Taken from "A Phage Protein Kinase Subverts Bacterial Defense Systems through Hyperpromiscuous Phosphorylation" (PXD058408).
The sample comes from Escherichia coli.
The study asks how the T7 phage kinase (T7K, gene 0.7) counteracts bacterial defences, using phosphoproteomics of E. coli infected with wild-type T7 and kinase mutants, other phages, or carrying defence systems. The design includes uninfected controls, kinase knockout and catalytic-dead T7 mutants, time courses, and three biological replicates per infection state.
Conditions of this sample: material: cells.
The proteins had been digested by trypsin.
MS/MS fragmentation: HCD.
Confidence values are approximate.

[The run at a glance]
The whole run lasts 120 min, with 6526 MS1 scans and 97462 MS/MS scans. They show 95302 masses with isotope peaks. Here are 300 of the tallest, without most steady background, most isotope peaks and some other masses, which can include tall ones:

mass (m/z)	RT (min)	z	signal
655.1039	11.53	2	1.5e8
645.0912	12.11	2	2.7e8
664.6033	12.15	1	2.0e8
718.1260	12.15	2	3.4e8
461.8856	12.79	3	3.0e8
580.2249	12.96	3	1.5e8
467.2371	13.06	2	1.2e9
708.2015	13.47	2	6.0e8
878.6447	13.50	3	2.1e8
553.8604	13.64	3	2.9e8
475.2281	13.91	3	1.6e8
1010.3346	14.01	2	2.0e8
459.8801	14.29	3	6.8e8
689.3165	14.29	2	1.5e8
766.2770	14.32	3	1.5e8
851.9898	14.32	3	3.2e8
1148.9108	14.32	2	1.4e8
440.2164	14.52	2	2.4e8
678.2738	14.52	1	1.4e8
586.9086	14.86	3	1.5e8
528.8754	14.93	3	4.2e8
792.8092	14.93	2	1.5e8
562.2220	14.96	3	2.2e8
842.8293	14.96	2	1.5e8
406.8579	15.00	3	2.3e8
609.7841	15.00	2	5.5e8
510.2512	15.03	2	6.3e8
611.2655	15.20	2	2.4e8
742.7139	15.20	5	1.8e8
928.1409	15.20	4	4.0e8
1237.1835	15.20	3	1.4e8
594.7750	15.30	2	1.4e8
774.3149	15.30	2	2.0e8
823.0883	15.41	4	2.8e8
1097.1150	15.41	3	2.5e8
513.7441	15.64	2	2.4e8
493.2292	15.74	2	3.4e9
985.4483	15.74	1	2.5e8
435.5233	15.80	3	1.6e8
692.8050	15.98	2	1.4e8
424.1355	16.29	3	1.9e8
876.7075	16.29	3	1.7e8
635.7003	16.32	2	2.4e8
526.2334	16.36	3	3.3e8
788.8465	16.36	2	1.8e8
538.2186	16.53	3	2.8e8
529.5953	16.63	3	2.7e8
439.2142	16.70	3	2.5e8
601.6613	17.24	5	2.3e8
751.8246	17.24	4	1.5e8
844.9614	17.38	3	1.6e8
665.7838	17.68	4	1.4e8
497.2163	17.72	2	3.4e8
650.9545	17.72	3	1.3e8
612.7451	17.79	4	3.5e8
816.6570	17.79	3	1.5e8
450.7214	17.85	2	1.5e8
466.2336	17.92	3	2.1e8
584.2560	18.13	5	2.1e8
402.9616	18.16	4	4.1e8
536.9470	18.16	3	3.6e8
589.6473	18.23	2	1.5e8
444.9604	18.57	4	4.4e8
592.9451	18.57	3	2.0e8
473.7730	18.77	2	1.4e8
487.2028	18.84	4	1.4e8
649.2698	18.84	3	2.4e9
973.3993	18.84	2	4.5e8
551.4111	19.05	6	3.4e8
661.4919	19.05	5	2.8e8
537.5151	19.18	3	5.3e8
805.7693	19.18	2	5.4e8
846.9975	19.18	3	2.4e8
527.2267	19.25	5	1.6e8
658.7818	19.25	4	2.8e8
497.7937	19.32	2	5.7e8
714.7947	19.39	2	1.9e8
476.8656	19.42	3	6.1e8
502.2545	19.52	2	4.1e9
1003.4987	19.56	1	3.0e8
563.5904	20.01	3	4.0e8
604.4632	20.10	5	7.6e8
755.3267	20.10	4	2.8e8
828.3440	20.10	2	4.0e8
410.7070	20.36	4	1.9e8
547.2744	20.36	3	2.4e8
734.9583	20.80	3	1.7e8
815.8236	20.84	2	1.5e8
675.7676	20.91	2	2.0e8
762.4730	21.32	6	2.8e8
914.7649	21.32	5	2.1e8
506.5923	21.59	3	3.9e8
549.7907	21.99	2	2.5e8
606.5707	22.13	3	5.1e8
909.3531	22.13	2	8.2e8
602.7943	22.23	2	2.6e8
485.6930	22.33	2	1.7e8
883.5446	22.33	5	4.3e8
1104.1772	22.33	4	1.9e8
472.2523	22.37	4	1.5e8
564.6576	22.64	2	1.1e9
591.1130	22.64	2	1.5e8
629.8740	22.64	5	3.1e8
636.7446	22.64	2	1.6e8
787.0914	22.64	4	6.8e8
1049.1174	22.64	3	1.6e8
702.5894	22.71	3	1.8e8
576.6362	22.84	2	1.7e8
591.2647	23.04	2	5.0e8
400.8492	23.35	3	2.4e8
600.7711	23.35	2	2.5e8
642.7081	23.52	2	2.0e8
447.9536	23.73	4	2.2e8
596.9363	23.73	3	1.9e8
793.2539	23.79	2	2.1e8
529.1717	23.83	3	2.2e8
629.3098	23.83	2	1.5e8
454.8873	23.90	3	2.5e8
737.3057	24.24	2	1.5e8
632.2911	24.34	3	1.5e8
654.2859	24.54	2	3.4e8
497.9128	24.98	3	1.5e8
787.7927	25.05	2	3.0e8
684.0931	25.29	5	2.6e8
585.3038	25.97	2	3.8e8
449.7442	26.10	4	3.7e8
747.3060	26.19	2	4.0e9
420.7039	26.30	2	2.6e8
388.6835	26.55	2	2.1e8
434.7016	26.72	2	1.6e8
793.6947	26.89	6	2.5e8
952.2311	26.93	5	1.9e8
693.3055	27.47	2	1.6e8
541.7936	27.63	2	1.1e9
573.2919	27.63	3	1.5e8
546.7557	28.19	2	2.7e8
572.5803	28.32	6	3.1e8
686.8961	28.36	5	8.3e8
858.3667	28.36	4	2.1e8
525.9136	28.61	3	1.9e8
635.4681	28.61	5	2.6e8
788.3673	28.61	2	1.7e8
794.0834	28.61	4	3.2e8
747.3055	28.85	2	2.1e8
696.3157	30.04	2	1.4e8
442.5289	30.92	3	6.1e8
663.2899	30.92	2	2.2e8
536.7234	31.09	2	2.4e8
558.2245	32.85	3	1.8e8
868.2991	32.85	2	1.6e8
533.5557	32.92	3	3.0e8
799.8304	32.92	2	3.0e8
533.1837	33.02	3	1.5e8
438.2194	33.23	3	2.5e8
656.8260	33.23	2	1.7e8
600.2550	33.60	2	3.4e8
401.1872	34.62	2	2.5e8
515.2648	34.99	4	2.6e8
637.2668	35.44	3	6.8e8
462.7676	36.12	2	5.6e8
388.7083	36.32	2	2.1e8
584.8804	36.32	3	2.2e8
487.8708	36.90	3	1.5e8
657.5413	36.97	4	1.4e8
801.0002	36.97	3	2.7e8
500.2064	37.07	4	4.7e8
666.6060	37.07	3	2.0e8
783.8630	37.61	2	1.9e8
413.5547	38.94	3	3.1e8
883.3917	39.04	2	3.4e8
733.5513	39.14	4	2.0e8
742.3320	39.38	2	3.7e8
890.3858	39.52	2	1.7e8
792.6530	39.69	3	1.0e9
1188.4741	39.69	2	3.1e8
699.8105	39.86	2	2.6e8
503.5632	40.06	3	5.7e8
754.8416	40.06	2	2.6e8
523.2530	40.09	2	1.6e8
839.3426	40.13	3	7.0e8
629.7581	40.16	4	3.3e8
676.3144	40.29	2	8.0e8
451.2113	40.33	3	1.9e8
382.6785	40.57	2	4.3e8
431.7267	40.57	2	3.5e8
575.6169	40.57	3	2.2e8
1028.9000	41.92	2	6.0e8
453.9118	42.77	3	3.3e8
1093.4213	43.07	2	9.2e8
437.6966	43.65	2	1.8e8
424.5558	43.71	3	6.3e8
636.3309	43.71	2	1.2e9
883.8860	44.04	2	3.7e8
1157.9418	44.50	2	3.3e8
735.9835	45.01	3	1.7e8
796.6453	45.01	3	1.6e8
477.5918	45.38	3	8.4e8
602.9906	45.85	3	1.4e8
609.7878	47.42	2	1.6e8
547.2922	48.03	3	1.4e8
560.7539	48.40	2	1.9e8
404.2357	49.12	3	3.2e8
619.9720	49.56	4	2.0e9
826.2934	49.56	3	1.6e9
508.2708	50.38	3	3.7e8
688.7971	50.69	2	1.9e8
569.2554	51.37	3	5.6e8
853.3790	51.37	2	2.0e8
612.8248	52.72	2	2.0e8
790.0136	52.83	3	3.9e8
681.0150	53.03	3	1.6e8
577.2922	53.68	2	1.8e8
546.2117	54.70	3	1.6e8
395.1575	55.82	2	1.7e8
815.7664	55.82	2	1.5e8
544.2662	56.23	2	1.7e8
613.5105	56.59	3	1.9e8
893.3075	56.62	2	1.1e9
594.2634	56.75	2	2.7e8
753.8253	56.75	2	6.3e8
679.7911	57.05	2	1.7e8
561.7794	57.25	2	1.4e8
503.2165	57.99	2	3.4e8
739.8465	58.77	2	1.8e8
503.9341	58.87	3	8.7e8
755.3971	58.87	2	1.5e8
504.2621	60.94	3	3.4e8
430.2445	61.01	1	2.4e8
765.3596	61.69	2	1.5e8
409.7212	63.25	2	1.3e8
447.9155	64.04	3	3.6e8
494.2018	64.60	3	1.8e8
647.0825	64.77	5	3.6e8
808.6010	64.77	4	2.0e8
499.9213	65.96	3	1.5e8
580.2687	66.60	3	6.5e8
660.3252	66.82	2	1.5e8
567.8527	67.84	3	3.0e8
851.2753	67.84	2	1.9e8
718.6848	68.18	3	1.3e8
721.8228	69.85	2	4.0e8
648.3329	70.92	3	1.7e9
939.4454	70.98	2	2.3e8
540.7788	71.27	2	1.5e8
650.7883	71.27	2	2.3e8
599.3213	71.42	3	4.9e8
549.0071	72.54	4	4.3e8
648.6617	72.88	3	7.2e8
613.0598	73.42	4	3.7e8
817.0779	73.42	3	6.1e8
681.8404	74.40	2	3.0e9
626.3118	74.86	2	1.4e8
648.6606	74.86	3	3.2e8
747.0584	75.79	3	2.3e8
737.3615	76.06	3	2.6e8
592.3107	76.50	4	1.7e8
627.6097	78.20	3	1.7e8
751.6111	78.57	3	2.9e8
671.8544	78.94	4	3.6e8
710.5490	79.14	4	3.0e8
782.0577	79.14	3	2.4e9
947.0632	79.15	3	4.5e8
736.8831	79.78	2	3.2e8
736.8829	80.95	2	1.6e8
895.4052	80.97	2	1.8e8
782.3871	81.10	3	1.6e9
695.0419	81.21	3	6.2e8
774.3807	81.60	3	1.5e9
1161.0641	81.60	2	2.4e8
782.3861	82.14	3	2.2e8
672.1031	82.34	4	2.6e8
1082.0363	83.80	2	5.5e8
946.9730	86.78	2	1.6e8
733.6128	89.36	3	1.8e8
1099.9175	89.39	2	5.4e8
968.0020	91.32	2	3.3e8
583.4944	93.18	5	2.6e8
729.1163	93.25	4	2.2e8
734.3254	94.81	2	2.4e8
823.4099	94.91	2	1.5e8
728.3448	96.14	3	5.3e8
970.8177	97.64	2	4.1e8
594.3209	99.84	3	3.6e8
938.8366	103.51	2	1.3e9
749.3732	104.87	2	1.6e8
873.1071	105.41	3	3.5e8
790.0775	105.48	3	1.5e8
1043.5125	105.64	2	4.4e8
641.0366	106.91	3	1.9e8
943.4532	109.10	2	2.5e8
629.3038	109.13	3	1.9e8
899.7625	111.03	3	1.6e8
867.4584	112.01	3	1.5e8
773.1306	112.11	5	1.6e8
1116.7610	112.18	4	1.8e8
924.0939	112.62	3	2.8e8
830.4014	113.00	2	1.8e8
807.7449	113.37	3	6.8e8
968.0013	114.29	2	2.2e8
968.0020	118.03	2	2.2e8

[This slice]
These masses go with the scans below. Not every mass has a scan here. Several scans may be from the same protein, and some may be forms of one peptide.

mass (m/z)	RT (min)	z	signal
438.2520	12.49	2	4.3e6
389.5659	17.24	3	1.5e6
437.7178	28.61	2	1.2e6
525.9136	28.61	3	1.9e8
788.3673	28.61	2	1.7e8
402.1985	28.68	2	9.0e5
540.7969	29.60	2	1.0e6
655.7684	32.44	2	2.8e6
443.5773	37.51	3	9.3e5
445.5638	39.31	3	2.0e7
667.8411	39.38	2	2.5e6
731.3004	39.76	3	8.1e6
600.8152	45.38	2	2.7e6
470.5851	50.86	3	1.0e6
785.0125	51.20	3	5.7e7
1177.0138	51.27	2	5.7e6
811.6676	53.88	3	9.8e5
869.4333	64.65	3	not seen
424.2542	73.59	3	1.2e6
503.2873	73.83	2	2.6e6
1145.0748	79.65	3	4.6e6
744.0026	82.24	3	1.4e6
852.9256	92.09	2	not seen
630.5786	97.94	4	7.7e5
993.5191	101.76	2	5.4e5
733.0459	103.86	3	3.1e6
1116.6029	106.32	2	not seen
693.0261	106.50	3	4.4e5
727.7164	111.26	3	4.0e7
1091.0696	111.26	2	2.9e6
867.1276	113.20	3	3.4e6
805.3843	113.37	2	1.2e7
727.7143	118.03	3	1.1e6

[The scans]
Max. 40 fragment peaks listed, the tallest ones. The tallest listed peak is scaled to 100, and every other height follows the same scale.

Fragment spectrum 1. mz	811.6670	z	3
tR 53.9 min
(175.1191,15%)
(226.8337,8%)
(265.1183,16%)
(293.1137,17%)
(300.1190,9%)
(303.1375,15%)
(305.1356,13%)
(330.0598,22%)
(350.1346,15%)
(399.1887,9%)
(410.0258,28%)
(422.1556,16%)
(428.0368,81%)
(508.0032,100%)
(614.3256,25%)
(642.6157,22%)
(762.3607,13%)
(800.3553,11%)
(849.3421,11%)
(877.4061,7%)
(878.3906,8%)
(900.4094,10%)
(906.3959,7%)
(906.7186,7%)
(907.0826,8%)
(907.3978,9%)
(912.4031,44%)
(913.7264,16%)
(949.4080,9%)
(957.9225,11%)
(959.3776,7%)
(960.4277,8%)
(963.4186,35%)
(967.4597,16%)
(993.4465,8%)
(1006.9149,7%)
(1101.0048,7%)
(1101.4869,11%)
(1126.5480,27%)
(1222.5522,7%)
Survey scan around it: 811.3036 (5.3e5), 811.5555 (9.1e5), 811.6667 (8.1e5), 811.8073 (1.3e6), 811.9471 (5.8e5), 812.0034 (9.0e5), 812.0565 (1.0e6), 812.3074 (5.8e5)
Interpreted peaks:
175.1191 → y1 +R
849.3421 → y16(2+)
949.4080 → y18(2+) +SL
1006.9149 → y19(2+) +D
350.1346 → b3 +ADY
614.3256 → y6-H3PO4
800.3553 → y16-H3PO4(2+)
900.4094 → y18-H3PO4(2+)
957.9225 → y19-H3PO4(2+)
993.4465 → y20-H3PO4(2+)
Peptide: ADYADSLTENGTHGSDSVES(+79.97)AAR
Probability correct: 80%
Protein: Nucleoside diphosphate kinase (ndk, P0A764), if the peptide is right

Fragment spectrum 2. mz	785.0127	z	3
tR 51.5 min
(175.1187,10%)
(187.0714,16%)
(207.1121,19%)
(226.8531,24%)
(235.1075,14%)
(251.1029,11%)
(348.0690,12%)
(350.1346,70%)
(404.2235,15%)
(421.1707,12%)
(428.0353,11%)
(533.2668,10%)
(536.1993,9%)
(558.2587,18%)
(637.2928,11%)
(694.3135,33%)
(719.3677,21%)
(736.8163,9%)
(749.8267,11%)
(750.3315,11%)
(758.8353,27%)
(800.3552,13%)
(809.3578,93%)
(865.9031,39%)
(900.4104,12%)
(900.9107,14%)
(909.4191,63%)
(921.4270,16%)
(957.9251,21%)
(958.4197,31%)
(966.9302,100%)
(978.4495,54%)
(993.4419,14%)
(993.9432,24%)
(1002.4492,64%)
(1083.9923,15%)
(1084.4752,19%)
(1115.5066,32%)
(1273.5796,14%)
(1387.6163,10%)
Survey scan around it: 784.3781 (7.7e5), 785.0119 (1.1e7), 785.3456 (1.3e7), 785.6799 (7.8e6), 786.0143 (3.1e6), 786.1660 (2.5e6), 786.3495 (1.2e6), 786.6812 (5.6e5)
Interpreted peaks:
175.1187 → y1 +R
404.2235 → y4 +SAA
533.2668 → y5 +E
719.3677 → y7 +SV
921.4270 → y9 +SD
978.4495 → y10 +G
1115.5066 → y11 +H
558.2587 → y11(2+)
1273.5796 → y13 +GT
637.2928 → y13(2+)
1387.6163 → y14 +N
694.3135 → y14(2+)
758.8353 → y15(2+) +E
809.3578 → y16(2+) +T
865.9031 → y17(2+) +L
909.4191 → y18(2+) +S
966.9302 → y19(2+) +D
1002.4492 → y20(2+) +A
187.0714 → b2 +AD
350.1346 → b3 +Y
421.1707 → b4 +A
536.1993 → b5 +D
749.8267 → y15-H2O(2+)
800.3552 → y16-H2O(2+)
900.4104 → y18-H2O(2+)
900.9107 → y18-NH3(2+)
957.9251 → y19-H2O(2+)
958.4197 → y19-NH3(2+)
993.4419 → y20-H2O(2+)
993.9432 → y20-NH3(2+)
207.1121 → YA-CO internal
235.1075 → YA internal
750.3315 → y15-H2O(2+) iso1
Peptide: ADYADSLTENGTHGSDSVESAAR
Probability correct: 99%
Protein: Nucleoside diphosphate kinase (ndk, P0A764)

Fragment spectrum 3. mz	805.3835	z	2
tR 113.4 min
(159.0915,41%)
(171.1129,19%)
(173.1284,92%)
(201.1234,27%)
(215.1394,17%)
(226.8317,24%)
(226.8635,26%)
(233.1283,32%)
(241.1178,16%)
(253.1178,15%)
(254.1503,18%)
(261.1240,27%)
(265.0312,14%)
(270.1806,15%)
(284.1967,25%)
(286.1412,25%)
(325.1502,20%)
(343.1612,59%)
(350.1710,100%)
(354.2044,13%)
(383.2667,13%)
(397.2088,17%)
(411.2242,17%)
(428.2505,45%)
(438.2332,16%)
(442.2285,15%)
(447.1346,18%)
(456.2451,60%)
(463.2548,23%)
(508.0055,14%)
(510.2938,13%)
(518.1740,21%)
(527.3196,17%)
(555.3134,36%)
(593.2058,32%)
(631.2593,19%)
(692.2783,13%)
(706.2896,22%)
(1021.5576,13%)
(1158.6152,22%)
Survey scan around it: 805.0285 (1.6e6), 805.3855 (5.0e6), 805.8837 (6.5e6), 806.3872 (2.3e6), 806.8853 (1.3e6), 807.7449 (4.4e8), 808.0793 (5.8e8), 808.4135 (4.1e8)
Interpreted peaks:
253.1178 → y2 +YA
350.1710 → y3 +P
463.2548 → y4 +L
286.1412 → b3 +GDL
343.1612 → b4 +G
456.2451 → b5 +L
555.3134 → b6 +V
325.1502 → b4-H2O
438.2332 → b5-H2O
428.2505 → a5
527.3196 → a6
270.1806 → GLV internal
284.1967 → LGL internal
383.2667 → LGLV internal
593.2058 → IAC(+305.07) internal
692.2783 → VIAC(+305.07) internal
706.2896 → IAC(+305.07)L internal
Peptide: GDLGLVIAC(+305.07)LPYA
Probability correct: 90%
Protein: Large ribosomal subunit protein bL35 (rpmI, P0A7Q2)

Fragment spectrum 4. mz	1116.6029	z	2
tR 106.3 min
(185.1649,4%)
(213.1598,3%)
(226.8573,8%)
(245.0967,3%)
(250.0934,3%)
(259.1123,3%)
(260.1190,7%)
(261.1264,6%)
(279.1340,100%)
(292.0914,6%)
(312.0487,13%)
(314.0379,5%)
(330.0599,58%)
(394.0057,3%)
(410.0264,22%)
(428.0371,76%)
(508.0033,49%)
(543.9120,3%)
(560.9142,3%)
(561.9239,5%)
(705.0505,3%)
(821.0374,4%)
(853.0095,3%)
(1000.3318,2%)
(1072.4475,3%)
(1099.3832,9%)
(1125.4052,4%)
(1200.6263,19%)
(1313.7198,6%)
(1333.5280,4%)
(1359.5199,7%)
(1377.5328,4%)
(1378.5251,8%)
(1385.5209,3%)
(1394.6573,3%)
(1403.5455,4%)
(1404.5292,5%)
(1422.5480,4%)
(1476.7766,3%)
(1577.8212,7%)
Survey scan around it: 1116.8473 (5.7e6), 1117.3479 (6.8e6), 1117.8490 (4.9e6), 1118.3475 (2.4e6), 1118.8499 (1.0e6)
Interpreted peaks:
1200.6263 → y11
1313.7198 → y12 +L
1476.7766 → y13 +Y
1577.8212 → y14 +T
Peptide: TVINQVTYLPIASEVTDVNR
Probability correct: 60%
Protein: Periplasmic oligopeptide-binding protein OppA (oppA, P23843), if the peptide is right

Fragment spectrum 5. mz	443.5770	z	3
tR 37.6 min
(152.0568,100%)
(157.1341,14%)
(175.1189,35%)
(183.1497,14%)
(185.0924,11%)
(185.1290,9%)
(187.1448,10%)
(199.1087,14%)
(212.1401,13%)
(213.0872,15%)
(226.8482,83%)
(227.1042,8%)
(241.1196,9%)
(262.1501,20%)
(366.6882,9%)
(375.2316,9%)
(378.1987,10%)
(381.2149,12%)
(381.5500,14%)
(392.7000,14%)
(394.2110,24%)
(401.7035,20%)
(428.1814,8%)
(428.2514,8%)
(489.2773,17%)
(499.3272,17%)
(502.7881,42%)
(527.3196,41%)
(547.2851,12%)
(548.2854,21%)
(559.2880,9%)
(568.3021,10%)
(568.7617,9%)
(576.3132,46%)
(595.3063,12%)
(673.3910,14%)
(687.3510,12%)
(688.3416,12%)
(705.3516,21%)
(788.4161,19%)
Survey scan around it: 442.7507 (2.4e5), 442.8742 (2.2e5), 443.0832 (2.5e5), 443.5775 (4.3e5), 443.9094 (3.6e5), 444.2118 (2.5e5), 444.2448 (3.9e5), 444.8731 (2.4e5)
Interpreted peaks:
175.1189 → y1 +R
262.1501 → y2 +S
375.2316 → y3 +I
489.2773 → y4 +N
576.3132 → y5 +S
705.3516 → y6 +E
401.7035 → y7(2+) +P
428.2514 → b4
527.3196 → b5 +V
559.2880 → y5-NH3
687.3510 → y6-H2O
392.7000 → y7-H2O(2+)
Peptide: KIEGVPESNISR
Probability correct: 99%
Protein: Periplasmic oligopeptide-binding protein OppA (oppA, P23843)

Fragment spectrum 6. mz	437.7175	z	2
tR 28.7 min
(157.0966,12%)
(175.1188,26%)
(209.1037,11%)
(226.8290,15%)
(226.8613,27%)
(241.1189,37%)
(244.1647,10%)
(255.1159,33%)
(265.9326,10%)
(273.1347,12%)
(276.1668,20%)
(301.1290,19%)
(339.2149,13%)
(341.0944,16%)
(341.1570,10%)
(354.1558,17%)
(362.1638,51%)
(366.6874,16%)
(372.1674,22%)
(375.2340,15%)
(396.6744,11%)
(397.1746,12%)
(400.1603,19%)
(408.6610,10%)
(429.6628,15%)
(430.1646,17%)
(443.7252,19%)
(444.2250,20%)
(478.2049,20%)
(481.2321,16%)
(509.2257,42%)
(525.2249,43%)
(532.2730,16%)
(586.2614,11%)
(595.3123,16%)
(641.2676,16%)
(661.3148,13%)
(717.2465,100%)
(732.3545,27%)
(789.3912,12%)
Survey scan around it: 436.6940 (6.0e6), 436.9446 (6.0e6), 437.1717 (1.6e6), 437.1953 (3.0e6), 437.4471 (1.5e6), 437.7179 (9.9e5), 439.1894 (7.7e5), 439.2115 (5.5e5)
Interpreted peaks:
175.1188 → y1 +R
532.2730 → y4 +VEE
661.3148 → y5 +E
732.3545 → y6 +A
Peptide: AAAEVEER
Probability correct: 85%
Protein: DNA-binding protein H-NS (hns, P0ACG0)

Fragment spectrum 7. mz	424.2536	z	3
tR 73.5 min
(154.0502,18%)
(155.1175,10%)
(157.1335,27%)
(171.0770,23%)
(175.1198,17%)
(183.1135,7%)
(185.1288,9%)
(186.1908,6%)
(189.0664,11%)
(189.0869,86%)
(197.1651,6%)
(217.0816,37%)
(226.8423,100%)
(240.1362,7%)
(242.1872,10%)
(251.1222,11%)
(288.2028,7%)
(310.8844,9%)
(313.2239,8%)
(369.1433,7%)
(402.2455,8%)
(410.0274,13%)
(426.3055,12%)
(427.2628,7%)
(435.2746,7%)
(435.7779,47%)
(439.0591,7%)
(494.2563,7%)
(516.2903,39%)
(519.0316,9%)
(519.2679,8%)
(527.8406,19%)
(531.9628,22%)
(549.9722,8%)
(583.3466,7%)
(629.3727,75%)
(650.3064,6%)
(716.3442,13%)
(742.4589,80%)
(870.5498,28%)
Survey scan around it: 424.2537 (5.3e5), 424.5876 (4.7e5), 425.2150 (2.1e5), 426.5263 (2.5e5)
Interpreted peaks:
175.1198 → y1 +R
288.2028 → y2 +I
402.2455 → y3 +N
516.2903 → y4 +N
629.3727 → y5 +L
742.4589 → y6 +I
870.5498 → y7 +K
435.7779 → y7(2+)
527.8406 → y9(2+) +AL
217.0816 → b2 +SE
427.2628 → y7-NH3(2+)
189.0869 → a2
157.1335 → AL-CO internal
185.1288 → AL internal
242.1872 → LK internal
313.2239 → ALK internal
426.3055 → ALKI internal
Peptide: SEALKILNNIR
Probability correct: 99%
Protein: DNA-binding protein H-NS (hns, P0ACG0)

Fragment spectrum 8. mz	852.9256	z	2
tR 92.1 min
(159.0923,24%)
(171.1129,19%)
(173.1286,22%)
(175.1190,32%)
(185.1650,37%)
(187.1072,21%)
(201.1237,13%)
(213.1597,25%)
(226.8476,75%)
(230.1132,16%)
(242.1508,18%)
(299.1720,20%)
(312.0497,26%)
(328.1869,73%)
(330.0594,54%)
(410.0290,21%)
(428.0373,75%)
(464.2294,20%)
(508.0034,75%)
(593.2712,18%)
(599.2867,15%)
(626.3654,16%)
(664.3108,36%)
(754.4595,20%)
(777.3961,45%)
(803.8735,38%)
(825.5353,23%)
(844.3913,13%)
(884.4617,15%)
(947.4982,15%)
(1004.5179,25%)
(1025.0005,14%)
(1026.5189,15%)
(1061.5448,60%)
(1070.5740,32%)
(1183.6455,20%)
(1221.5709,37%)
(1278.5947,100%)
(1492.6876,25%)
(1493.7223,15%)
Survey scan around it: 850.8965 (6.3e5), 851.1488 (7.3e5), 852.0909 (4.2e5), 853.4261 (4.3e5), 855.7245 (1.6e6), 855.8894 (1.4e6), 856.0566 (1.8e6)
Interpreted peaks:
175.1190 → y1 +R
464.2294 → y4 +SMA
593.2712 → y5 +E
664.3108 → y6 +A
777.3961 → y7 +L
947.4982 → y9 +GI
1004.5179 → y10 +G
1061.5448 → y11 +G
1221.5709 → y12 +C(+57.02)
1278.5947 → y13 +G
1492.6876 → y15 +DV
213.1597 → b2 +VL
328.1869 → b3 +D
185.1650 → a2
171.1129 → GI internal
Peptide: VLDVGC(+57.02)GGGILAESMAR
Probability correct: 99%
Protein: Ubiquinone biosynthesis O-methyltransferase (ubiG, Q8XE29)

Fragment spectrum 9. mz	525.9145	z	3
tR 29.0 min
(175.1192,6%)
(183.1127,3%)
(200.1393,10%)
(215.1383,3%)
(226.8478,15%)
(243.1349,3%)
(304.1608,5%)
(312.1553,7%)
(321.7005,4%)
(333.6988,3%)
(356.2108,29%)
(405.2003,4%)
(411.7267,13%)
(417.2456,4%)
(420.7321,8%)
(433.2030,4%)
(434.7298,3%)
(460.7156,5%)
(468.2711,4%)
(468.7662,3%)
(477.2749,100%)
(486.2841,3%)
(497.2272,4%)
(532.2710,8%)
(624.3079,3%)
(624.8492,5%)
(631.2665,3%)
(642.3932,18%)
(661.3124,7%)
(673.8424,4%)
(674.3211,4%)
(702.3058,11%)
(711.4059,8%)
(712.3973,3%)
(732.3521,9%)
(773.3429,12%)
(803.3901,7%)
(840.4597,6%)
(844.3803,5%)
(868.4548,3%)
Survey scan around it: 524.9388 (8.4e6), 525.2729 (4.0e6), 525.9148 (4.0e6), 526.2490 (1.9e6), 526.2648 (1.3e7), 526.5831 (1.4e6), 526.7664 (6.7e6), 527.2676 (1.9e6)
Relative to scan 6, this peptide measures about 701.30 Da heavier. The two peak together, so the shorter may have broken off the longer in the ion source. Recurring here: that scan's y1, y4, y5 and y6.
Interpreted peaks:
175.1192 → y1 +R
304.1608 → y2 +E
433.2030 → y3 +E
532.2710 → y4 +V
661.3124 → y5 +E
732.3521 → y6 +A
803.3901 → y7 +A
631.2665 → b5
702.3058 → b6 +A
773.3429 → b7 +A
844.3803 → b8 +A
Peptide: REEESAAAAEVEER
Probability correct: 99%
Protein: DNA-binding protein H-NS (hns, P0ACG0)

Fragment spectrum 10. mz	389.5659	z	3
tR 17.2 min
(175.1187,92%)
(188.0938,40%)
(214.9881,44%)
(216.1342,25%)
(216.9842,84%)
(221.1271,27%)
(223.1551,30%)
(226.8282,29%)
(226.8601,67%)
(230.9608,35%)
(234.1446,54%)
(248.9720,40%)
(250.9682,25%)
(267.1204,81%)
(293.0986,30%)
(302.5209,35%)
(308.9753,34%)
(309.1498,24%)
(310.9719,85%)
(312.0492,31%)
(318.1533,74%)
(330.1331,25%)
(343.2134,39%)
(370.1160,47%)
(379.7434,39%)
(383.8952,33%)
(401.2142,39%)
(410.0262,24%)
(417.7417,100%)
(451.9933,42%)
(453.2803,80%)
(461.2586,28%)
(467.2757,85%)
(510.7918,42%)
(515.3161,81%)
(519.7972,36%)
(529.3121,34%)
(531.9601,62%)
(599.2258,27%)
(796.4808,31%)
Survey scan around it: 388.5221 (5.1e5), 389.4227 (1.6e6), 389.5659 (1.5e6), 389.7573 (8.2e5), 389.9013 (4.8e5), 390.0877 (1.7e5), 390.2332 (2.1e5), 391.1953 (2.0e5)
Interpreted peaks:
234.1446 → y2 +SK
515.3161 → y9(2+)
417.7417 → b7(2+)
467.2757 → b8(2+) +V
510.7918 → b9(2+) +S
216.1342 → y2-H2O
343.2134 → b6-H2O(2+)
223.1551 → a2
Peptide: HLRPKAMVSK
Probability correct: 90%
Protein: Large ribosomal subunit protein bL35 (rpmI, P0A7Q2)

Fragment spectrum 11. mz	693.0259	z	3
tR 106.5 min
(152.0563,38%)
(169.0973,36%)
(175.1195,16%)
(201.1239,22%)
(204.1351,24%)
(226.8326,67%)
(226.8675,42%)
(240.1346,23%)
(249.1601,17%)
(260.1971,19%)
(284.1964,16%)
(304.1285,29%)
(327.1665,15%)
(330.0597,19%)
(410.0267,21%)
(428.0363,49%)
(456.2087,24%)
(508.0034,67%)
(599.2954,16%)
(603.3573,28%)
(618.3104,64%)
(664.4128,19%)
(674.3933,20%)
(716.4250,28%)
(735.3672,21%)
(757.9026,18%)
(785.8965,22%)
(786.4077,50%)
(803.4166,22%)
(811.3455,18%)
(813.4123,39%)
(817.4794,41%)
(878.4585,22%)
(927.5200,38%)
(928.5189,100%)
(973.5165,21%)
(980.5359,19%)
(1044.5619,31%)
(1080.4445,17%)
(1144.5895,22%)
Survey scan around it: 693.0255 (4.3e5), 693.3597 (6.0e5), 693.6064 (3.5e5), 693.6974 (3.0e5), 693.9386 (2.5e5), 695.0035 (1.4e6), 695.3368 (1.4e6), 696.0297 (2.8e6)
Interpreted peaks:
204.1351 → y2 +GK
803.4166 → y7
973.5165 → y9 +GI
1044.5619 → y10 +A
757.9026 → y14(2+)
878.4585 → y16(2+) +LQ
813.4123 → y15-NH3(2+)
304.1285 → b3-H2O
Peptide: ASYLQYGHIAGIDEILEGK
Probability correct: 90%
Protein: Periplasmic oligopeptide-binding protein OppA (oppA, P23843)

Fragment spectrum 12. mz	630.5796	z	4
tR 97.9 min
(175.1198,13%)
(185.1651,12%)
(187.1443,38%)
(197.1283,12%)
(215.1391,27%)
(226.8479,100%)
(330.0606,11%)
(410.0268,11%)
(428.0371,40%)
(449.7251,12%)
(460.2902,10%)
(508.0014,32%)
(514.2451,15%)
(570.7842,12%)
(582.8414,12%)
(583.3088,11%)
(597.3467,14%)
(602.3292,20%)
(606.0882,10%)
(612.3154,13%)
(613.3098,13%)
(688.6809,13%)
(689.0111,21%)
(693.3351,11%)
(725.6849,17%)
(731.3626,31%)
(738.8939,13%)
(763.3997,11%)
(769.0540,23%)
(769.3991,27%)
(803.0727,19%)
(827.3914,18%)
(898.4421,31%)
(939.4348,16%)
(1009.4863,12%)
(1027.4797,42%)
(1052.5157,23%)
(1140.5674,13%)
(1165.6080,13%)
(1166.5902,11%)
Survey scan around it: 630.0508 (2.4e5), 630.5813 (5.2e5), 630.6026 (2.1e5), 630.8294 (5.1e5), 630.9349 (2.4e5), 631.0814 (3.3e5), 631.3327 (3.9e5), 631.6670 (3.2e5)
Interpreted peaks:
175.1198 → y1 +R
460.2902 → y4 +TIA
597.3467 → y5 +H
827.3914 → y7 +DD
898.4421 → y8 +A
449.7251 → y8(2+)
1027.4797 → y9 +E
514.2451 → y9(2+)
1140.5674 → y10 +L
570.7842 → y10(2+)
688.6809 → y18(3+)
731.3626 → y19(3+) +Q
769.0540 → y20(3+) +I
215.1391 → b2 +LT
1009.4863 → y9-H2O
197.1283 → b2-H2O
187.1443 → a2
689.0111 → y18(3+) iso1
Peptide: LTIQVRPPMDDLLEADDHTIAR
Probability correct: 90%
Protein: Lipid A biosynthesis myristoyltransferase (lpxM, P24205)

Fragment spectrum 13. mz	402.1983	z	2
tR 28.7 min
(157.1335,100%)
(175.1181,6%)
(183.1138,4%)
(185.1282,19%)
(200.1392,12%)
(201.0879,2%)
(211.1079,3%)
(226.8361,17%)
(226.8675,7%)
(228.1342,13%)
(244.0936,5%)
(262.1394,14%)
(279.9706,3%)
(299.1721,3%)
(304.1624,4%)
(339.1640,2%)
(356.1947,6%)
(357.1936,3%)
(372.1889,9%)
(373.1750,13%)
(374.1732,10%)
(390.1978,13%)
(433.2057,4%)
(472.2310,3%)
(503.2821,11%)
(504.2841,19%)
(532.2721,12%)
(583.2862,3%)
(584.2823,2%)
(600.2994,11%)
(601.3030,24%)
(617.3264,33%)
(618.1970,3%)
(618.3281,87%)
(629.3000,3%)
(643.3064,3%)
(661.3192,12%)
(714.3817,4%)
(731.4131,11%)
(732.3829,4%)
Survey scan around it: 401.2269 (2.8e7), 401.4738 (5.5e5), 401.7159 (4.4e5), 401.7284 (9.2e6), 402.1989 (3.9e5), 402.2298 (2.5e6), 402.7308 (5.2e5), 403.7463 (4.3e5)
Against scan 6, this peptide measures about 71.04 Da lighter. Shared peaks include that scan's y1, y4 and y5.
Interpreted peaks:
175.1181 → y1 +R
304.1624 → y2 +E
433.2057 → y3 +E
532.2721 → y4 +V
661.3192 → y5 +E
643.3064 → y5-H2O
Peptide: AAEVEER
Probability correct: 90%
Protein: DNA-binding protein H-NS (hns, P0ACG0)

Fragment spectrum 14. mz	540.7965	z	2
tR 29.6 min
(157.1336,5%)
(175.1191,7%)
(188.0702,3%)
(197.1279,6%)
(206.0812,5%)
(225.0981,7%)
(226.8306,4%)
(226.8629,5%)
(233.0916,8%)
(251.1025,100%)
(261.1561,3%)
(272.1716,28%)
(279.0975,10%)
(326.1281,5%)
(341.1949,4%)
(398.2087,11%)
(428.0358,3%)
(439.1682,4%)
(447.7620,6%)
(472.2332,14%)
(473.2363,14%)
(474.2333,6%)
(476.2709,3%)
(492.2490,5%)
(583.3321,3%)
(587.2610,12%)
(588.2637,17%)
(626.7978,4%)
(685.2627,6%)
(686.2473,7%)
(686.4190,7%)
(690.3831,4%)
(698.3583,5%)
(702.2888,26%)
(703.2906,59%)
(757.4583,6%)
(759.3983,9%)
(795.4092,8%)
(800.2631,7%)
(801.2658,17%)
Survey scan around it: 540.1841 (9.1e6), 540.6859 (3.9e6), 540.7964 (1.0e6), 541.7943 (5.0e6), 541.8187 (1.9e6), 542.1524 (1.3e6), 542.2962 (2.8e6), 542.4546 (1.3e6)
Interpreted peaks:
175.1191 → y1 +R
795.4092 → y6
398.2087 → y6(2+)
759.3983 → b7
197.1279 → b2-H2O
Peptide: LTAVKMDFR
Probability correct: 90%
Protein: Probable hypoxanthine oxidase XdhD (xdhD, Q8XD64)
Probable second peptide in the scan: MGHAGAIIAGGK/2 at m/z 541.79, with y3 261.1561, b3 326.1281, y8 686.4190, y9 757.4583

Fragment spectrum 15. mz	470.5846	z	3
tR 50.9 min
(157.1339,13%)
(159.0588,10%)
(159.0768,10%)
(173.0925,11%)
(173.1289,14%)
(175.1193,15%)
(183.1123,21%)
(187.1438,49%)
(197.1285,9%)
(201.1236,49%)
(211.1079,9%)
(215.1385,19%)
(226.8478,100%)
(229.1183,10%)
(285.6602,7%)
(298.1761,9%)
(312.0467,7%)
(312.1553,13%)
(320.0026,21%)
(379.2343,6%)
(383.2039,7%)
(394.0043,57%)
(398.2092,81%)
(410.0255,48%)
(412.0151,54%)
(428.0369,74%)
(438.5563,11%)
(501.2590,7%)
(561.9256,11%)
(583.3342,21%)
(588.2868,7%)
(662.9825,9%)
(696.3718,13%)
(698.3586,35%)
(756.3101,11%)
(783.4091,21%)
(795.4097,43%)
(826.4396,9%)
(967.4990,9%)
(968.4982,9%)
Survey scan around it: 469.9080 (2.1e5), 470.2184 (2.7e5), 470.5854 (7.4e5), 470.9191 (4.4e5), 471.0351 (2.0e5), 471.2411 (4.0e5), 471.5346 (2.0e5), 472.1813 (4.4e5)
Interpreted peaks: none
Peptide: unknown

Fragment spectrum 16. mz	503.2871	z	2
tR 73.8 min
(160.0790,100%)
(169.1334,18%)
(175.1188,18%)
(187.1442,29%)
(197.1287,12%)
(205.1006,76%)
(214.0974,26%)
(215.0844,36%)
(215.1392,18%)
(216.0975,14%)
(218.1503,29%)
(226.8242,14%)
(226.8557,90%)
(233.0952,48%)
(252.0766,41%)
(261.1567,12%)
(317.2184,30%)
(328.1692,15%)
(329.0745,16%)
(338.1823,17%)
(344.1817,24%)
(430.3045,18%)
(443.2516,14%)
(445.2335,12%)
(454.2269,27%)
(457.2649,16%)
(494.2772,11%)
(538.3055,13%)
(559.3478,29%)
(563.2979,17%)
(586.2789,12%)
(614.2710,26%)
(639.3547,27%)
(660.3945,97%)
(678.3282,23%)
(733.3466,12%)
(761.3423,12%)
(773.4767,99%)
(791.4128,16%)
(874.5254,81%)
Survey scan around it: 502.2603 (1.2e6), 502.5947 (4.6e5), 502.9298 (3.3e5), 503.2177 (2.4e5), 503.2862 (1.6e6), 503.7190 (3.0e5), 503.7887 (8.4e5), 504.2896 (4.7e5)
Interpreted peaks:
218.1503 → y2 +AK
317.2184 → y3 +V
430.3045 → y4 +I
559.3478 → y5 +E
660.3945 → y6 +T
773.4767 → y7 +L
874.5254 → y8 +T
233.0952 → b2 +MT
215.0844 → b2-H2O
328.1692 → b3-H2O
205.1006 → a2
494.2772 → p-H2O(2+)
187.1442 → TL-CO internal
197.1287 → TL-H2O internal
215.1392 → TL internal
344.1817 → LTE internal
443.2516 → TEIV internal
445.2335 → TLTE internal
457.2649 → LTEI internal
Peptide: MTLTEIVAK
Probability correct: 99%
Protein: Alkyl hydroperoxide reductase subunit F (ahpF, P35340)

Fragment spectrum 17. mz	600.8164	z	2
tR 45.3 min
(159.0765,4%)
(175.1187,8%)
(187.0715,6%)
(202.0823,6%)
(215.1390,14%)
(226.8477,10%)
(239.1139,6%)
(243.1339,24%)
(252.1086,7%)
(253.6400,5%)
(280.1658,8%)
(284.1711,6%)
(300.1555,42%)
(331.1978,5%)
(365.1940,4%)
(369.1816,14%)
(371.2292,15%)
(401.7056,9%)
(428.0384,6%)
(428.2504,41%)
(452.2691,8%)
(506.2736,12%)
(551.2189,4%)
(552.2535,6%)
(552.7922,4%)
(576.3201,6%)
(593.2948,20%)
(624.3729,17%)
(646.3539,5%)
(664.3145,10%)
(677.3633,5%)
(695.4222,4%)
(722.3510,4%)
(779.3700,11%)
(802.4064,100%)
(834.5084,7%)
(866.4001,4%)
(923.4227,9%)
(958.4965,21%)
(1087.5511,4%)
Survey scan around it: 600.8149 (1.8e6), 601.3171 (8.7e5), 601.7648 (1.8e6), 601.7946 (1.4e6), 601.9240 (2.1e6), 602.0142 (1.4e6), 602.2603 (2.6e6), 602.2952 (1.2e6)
Relative to scan 5, this peptide measures about 128.09 Da lighter. Shared peaks include that scan's y1 and y7(2+). Moved by the same mass: that scan's b4 to 300.1555 (b3 here).
Interpreted peaks:
175.1187 → y1 +R
802.4064 → y7
401.7056 → y7(2+)
958.4965 → y9 +GV
243.1339 → b2 +IE
300.1555 → b3 +G
215.1390 → a2
159.0765 → EG-CO internal
187.0715 → EG internal
202.0823 → SN internal
Peptide: IEGVPESNISR
Probability correct: 99%
Protein: Periplasmic oligopeptide-binding protein OppA (oppA, P23843)

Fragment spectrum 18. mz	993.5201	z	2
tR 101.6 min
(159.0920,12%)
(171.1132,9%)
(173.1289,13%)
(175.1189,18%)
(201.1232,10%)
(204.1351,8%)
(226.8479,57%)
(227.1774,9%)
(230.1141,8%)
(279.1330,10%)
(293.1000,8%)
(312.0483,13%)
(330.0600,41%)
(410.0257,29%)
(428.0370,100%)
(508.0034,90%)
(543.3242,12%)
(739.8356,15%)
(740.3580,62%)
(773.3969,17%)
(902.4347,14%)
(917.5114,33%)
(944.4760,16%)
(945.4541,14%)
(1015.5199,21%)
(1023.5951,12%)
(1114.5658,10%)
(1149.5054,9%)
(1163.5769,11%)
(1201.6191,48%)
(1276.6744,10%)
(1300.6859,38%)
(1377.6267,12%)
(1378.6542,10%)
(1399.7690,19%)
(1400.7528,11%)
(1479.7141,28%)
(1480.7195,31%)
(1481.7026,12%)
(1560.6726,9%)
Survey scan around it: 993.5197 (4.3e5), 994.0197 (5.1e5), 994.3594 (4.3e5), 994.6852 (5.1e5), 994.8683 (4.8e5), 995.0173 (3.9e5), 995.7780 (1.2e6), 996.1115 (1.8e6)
Interpreted peaks:
175.1189 → y1 +R
773.3969 → y7
902.4347 → y8 +E
1015.5199 → y9 +L
1201.6191 → y11 +SV
1300.6859 → y12 +V
1399.7690 → y13 +V
Peptide: MTSGPIVVSVLEGENAVQR
Probability correct: 90%
Protein: Nucleoside diphosphate kinase (ndk, P0A764)

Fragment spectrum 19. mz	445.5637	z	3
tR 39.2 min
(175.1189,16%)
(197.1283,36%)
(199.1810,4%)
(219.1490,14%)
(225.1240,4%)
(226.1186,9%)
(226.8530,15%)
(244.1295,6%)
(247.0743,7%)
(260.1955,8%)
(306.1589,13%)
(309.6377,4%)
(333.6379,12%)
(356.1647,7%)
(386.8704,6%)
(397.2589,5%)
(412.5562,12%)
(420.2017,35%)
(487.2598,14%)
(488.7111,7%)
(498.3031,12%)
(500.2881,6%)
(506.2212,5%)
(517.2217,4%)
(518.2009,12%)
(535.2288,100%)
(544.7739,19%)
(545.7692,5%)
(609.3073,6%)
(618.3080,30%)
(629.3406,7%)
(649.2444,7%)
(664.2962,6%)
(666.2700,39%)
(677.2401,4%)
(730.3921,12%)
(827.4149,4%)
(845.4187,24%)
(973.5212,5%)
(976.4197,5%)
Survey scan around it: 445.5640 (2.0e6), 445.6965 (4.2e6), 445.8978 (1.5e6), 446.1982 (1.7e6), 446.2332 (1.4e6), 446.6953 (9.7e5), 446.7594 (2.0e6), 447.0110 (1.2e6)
Interpreted peaks:
260.1955 → y2 +IK
397.2589 → y3 +H
498.3031 → y4 +T
629.3406 → y5 +M
730.3921 → y6 +T
845.4187 → y7 +D
973.5212 → y8 +K
487.2598 → y8(2+)
544.7739 → y9(2+) +D
618.3080 → y10(2+) +F
827.4149 → y7-H2O
609.3073 → y10-H2O(2+)
219.1490 → a2
506.2212 → FDKD internal
Peptide: VFDKDTMTHIK
Probability correct: 99%

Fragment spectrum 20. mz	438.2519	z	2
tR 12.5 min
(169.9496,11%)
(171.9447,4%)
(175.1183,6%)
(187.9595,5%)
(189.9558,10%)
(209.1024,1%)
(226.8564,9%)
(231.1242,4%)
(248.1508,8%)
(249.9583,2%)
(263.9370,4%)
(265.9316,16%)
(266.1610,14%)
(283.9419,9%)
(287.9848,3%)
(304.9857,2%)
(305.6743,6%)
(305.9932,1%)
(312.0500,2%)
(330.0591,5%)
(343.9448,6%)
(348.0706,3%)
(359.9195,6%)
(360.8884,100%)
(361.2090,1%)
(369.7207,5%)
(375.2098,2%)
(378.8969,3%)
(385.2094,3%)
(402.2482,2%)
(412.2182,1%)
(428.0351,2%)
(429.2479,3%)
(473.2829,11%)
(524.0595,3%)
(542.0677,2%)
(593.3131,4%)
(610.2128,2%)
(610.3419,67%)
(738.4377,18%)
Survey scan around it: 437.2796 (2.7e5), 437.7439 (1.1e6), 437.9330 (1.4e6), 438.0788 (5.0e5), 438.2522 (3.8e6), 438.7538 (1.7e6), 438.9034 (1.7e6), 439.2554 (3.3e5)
Interpreted peaks:
175.1183 → y1 +R
402.2482 → y3 +NL
473.2829 → y4 +A
610.3419 → y5 +H
305.6743 → y5(2+)
738.4377 → y6 +K
369.7207 → y6(2+)
266.1610 → b2 +HK
593.3131 → y5-NH3
361.2090 → y6-NH3(2+)
248.1508 → b2-H2O
385.2094 → b3-H2O
429.2479 → p-H2O(2+)
209.1024 → HA internal
Peptide: HKHANLR
Probability correct: 99%
Protein: Large ribosomal subunit protein bL35 (rpmI, P0A7Q2)

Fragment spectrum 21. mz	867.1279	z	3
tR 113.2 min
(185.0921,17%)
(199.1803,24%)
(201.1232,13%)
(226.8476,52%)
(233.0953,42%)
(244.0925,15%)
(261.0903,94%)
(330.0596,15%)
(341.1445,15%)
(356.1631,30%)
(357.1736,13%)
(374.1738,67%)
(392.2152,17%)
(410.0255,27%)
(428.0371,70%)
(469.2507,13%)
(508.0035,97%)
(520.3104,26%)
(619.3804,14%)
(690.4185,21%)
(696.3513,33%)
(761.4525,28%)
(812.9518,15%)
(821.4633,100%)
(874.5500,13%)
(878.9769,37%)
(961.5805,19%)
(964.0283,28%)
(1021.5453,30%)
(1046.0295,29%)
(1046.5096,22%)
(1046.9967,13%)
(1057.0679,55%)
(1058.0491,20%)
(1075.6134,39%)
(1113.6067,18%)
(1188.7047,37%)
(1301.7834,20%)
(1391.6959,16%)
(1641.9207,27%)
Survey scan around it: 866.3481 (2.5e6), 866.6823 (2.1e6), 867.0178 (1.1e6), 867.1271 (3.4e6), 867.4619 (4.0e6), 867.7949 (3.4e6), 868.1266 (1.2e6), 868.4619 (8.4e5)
Interpreted peaks:
392.2152 → y4
520.3104 → y5 +K
619.3804 → y6 +V
690.4185 → y7 +A
761.4525 → y8 +A
961.5805 → y10 +SL
1075.6134 → y11 +N
1188.7047 → y12 +L
1301.7834 → y13 +L
1641.9207 → y16 +PNE
821.4633 → y16(2+)
878.9769 → y17(2+) +D
964.0283 → y19(2+) +GI
1021.5453 → y20(2+) +D
1057.0679 → y21(2+) +A
1113.6067 → y22(2+) +I
261.0903 → b2 +EM
374.1738 → b3 +L
812.9518 → y16-NH3(2+)
356.1631 → b3-H2O
469.2507 → b4-H2O
233.0953 → a2
201.1232 → SL internal
244.0925 → NE internal
341.1445 → PNE internal
Peptide: EMLIADGIDPNELLNSLAAVKSGTK
Probability correct: 99%
Protein: DNA-binding protein H-NS (hns, P0ACG0)

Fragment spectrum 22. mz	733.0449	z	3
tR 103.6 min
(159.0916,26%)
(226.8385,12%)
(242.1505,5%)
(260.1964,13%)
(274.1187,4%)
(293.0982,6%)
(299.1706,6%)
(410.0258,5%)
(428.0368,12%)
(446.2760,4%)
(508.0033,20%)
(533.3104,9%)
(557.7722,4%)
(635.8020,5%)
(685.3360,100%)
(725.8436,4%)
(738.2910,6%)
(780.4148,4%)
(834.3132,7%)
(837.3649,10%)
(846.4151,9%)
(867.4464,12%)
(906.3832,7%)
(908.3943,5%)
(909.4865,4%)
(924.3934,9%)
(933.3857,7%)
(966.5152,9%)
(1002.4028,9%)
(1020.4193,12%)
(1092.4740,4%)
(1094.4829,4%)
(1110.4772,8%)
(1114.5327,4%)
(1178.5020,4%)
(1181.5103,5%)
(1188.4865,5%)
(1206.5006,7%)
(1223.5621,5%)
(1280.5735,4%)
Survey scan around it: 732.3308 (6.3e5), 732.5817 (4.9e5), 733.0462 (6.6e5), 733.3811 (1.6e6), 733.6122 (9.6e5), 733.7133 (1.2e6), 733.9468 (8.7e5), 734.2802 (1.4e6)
Interpreted peaks:
780.4148 → y6
867.4464 → y7 +S
966.5152 → y8 +V
909.4865 → y16-NH3(2+)
1114.5327 → b10-H2O
557.7722 → b10-H2O(2+)
846.4151 → b15-H2O(2+)
Peptide: TNM(+15.99)IHTGFLTVVSYEEIVK
Probability correct: 60%

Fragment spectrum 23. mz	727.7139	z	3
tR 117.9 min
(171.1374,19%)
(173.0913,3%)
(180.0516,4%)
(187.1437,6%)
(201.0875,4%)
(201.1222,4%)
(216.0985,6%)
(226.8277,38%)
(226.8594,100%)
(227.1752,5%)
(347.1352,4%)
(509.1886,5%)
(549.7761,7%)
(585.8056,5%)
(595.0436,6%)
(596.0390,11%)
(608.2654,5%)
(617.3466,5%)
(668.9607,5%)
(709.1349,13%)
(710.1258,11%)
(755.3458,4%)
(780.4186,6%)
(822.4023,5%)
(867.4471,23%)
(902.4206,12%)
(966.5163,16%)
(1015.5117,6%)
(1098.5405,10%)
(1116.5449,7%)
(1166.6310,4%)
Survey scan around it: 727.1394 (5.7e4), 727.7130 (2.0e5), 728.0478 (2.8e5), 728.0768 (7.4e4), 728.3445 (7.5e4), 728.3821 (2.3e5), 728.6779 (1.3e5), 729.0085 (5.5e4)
Interpreted peaks:
617.3466 → y5
780.4186 → y6 +Y
867.4471 → y7 +S
966.5163 → y8 +V
1166.6310 → y10 +TV
216.0985 → b2 +TN
347.1352 → b3 +M
755.3458 → b7
902.4206 → b8 +F
1015.5117 → b9 +L
1116.5449 → b10 +T
1098.5405 → b10-H2O
549.7761 → b10-H2O(2+)
509.1886 → SYEE internal
Peptide: TNMIHTGFLTVVSYEEIVK
Probability correct: 99%

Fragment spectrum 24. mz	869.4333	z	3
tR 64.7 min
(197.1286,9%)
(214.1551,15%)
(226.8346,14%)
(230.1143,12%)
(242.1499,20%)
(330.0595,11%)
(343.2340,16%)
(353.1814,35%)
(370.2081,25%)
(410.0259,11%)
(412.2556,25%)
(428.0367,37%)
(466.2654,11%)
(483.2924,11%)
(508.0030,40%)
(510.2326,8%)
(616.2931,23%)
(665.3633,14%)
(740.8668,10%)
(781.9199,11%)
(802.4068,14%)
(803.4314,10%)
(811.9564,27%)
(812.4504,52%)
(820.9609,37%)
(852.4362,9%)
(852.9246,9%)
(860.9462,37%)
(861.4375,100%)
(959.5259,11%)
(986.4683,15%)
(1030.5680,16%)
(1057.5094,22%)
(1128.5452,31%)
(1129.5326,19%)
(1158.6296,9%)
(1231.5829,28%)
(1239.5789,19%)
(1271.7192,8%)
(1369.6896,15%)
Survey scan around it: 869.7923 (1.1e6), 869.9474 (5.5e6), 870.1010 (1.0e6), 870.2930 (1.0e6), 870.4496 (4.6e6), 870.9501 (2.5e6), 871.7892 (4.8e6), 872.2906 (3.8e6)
Interpreted peaks:
353.1814 → y6(2+)
802.4068 → y7 +P
781.9199 → y14(2+)
Peptide: NNGSEVQSLDPHKIEGVPESNISR
Probability correct: 60%
Protein: Periplasmic oligopeptide-binding protein OppA (oppA, P23843), if the peptide is right

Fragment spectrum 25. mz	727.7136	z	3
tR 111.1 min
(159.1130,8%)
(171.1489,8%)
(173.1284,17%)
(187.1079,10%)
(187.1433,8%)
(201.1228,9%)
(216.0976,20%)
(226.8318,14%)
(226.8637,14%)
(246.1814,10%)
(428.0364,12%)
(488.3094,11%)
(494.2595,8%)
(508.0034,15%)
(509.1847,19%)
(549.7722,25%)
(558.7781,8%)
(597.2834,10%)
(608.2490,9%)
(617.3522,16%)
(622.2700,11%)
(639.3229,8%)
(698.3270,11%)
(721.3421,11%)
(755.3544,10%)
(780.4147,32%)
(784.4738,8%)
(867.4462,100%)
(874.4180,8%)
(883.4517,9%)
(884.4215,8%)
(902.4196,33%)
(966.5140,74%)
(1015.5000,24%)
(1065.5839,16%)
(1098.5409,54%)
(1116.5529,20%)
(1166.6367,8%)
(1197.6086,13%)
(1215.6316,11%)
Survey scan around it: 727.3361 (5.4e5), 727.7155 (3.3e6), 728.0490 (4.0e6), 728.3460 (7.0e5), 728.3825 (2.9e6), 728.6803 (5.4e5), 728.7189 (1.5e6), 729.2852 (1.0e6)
The same precursor as scan 23, but 7 min earlier. Recurring here: scan 23's b8, b9, b10, y5, y6, y7, y8 and y10.
Interpreted peaks:
246.1814 → y2 +VK
488.3094 → y4 +EI
617.3522 → y5 +E
780.4147 → y6 +Y
867.4462 → y7 +S
966.5140 → y8 +V
1065.5839 → y9 +V
1166.6367 → y10 +T
216.0976 → b2 +TN
597.2834 → b5 +MIH
698.3270 → b6 +T
755.3544 → b7 +G
902.4196 → b8 +F
1015.5000 → b9 +L
1116.5529 → b10 +T
558.7781 → b10(2+)
1215.6316 → b11 +V
884.4215 → b8-H2O
1098.5409 → b10-H2O
549.7722 → b10-H2O(2+)
1197.6086 → b11-H2O
159.1130 → VS-CO internal
173.1284 → TV-CO internal
187.1079 → VS internal
201.1228 → TV internal
509.1847 → SYEE internal
Peptide: TNMIHTGFLTVVSYEEIVK
Probability correct: 99%

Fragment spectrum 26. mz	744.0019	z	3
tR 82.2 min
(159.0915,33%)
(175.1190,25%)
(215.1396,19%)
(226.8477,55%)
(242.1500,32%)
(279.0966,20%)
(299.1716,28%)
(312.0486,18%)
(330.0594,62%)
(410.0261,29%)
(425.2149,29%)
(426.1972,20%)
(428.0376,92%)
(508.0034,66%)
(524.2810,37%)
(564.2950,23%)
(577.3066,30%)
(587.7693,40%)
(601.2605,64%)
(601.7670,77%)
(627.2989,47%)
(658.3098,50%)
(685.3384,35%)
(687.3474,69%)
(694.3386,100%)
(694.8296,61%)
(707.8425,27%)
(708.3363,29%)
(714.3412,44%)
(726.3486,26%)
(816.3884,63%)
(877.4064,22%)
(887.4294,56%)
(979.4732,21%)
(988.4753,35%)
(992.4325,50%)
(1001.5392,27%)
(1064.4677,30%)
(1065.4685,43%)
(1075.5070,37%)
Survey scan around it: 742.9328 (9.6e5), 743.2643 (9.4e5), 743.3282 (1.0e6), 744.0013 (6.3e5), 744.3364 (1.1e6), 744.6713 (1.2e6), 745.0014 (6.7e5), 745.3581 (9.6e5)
Interpreted peaks:
175.1190 → y1 +R
425.2149 → y3 +SY
524.2810 → y4 +V
687.3474 → y5 +Y
816.3884 → y6 +E
887.4294 → y7 +A
988.4753 → y8 +T
1075.5070 → y9 +S
601.2605 → b5
714.3412 → b6 +I
877.4064 → b7 +Y
992.4325 → b8 +D
Peptide: FHC(+57.02)GVIYDYSTAEYVSYR
Probability correct: 99%

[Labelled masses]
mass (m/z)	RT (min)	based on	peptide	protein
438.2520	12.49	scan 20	HKHANLR	rpmI
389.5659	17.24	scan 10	HLRPKAMVSK	rpmI
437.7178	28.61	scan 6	AAAEVEER	hns
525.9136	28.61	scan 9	REEESAAAAEVEER	hns
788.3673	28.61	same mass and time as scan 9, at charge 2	REEESAAAAEVEER	hns
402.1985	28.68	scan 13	AAEVEER	hns
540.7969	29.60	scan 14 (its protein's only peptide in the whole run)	LTAVKMDFR	xdhD (rests on one peptide)
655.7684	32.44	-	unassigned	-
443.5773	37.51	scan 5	KIEGVPESNISR	oppA
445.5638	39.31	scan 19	VFDKDTMTHIK	-
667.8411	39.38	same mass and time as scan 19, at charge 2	VFDKDTMTHIK	-
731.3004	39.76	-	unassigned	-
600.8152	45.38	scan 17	IEGVPESNISR	oppA
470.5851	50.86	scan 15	unassigned	-
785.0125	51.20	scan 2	ADYADSLTENGTHGSDSVESAAR	ndk
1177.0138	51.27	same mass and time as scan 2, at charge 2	ADYADSLTENGTHGSDSVESAAR	ndk
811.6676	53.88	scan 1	ADYADSLTENGTHGSDSVES(+79.97)AAR (uncertain)	ndk, if the peptide is right
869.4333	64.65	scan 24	NNGSEVQSLDPHKIEGVPESNISR (uncertain)	oppA, if the peptide is right
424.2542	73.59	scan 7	SEALKILNNIR	hns
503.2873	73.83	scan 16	MTLTEIVAK	ahpF
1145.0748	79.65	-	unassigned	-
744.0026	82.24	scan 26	FHC(+57.02)GVIYDYSTAEYVSYR	-
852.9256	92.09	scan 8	VLDVGC(+57.02)GGGILAESMAR	ubiG
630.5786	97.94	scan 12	LTIQVRPPMDDLLEADDHTIAR	lpxM
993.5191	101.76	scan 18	MTSGPIVVSVLEGENAVQR	ndk
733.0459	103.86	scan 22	TNM(+15.99)IHTGFLTVVSYEEIVK (uncertain)	-
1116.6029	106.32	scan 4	TVINQVTYLPIASEVTDVNR (uncertain)	oppA, if the peptide is right
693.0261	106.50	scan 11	ASYLQYGHIAGIDEILEGK	oppA
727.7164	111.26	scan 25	TNMIHTGFLTVVSYEEIVK	-
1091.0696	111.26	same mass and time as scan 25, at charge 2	TNMIHTGFLTVVSYEEIVK	-
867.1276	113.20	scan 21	EMLIADGIDPNELLNSLAAVKSGTK	hns
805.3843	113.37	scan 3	GDLGLVIAC(+305.07)LPYA	rpmI
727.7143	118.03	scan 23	TNMIHTGFLTVVSYEEIVK	-

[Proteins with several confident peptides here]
- Scans 2 and 18: 2 peptides of Nucleoside diphosphate kinase (ndk, P0A764). These scans cover residues 67-85 and 105-127 of its 143 residues. Scan 1 may belong here too.
- Scans 3, 10 and 20: 3 peptides of Large ribosomal subunit protein bL35 (rpmI, P0A7Q2). These scans cover residues 24-30 and 43-65 of its 65 residues.
- Scans 5, 11 and 17: 3 peptides of Periplasmic oligopeptide-binding protein OppA (oppA, P23843). These scans cover residues 56-67 and 136-154 of its 543 residues. Scans 4 and 24 may belong here too.
- Scans 6, 7, 9, 13 and 21: 5 peptides of DNA-binding protein H-NS (hns, P0ACG0). These scans cover residues 2-12, 41-54 and 63-87 of its 137 residues.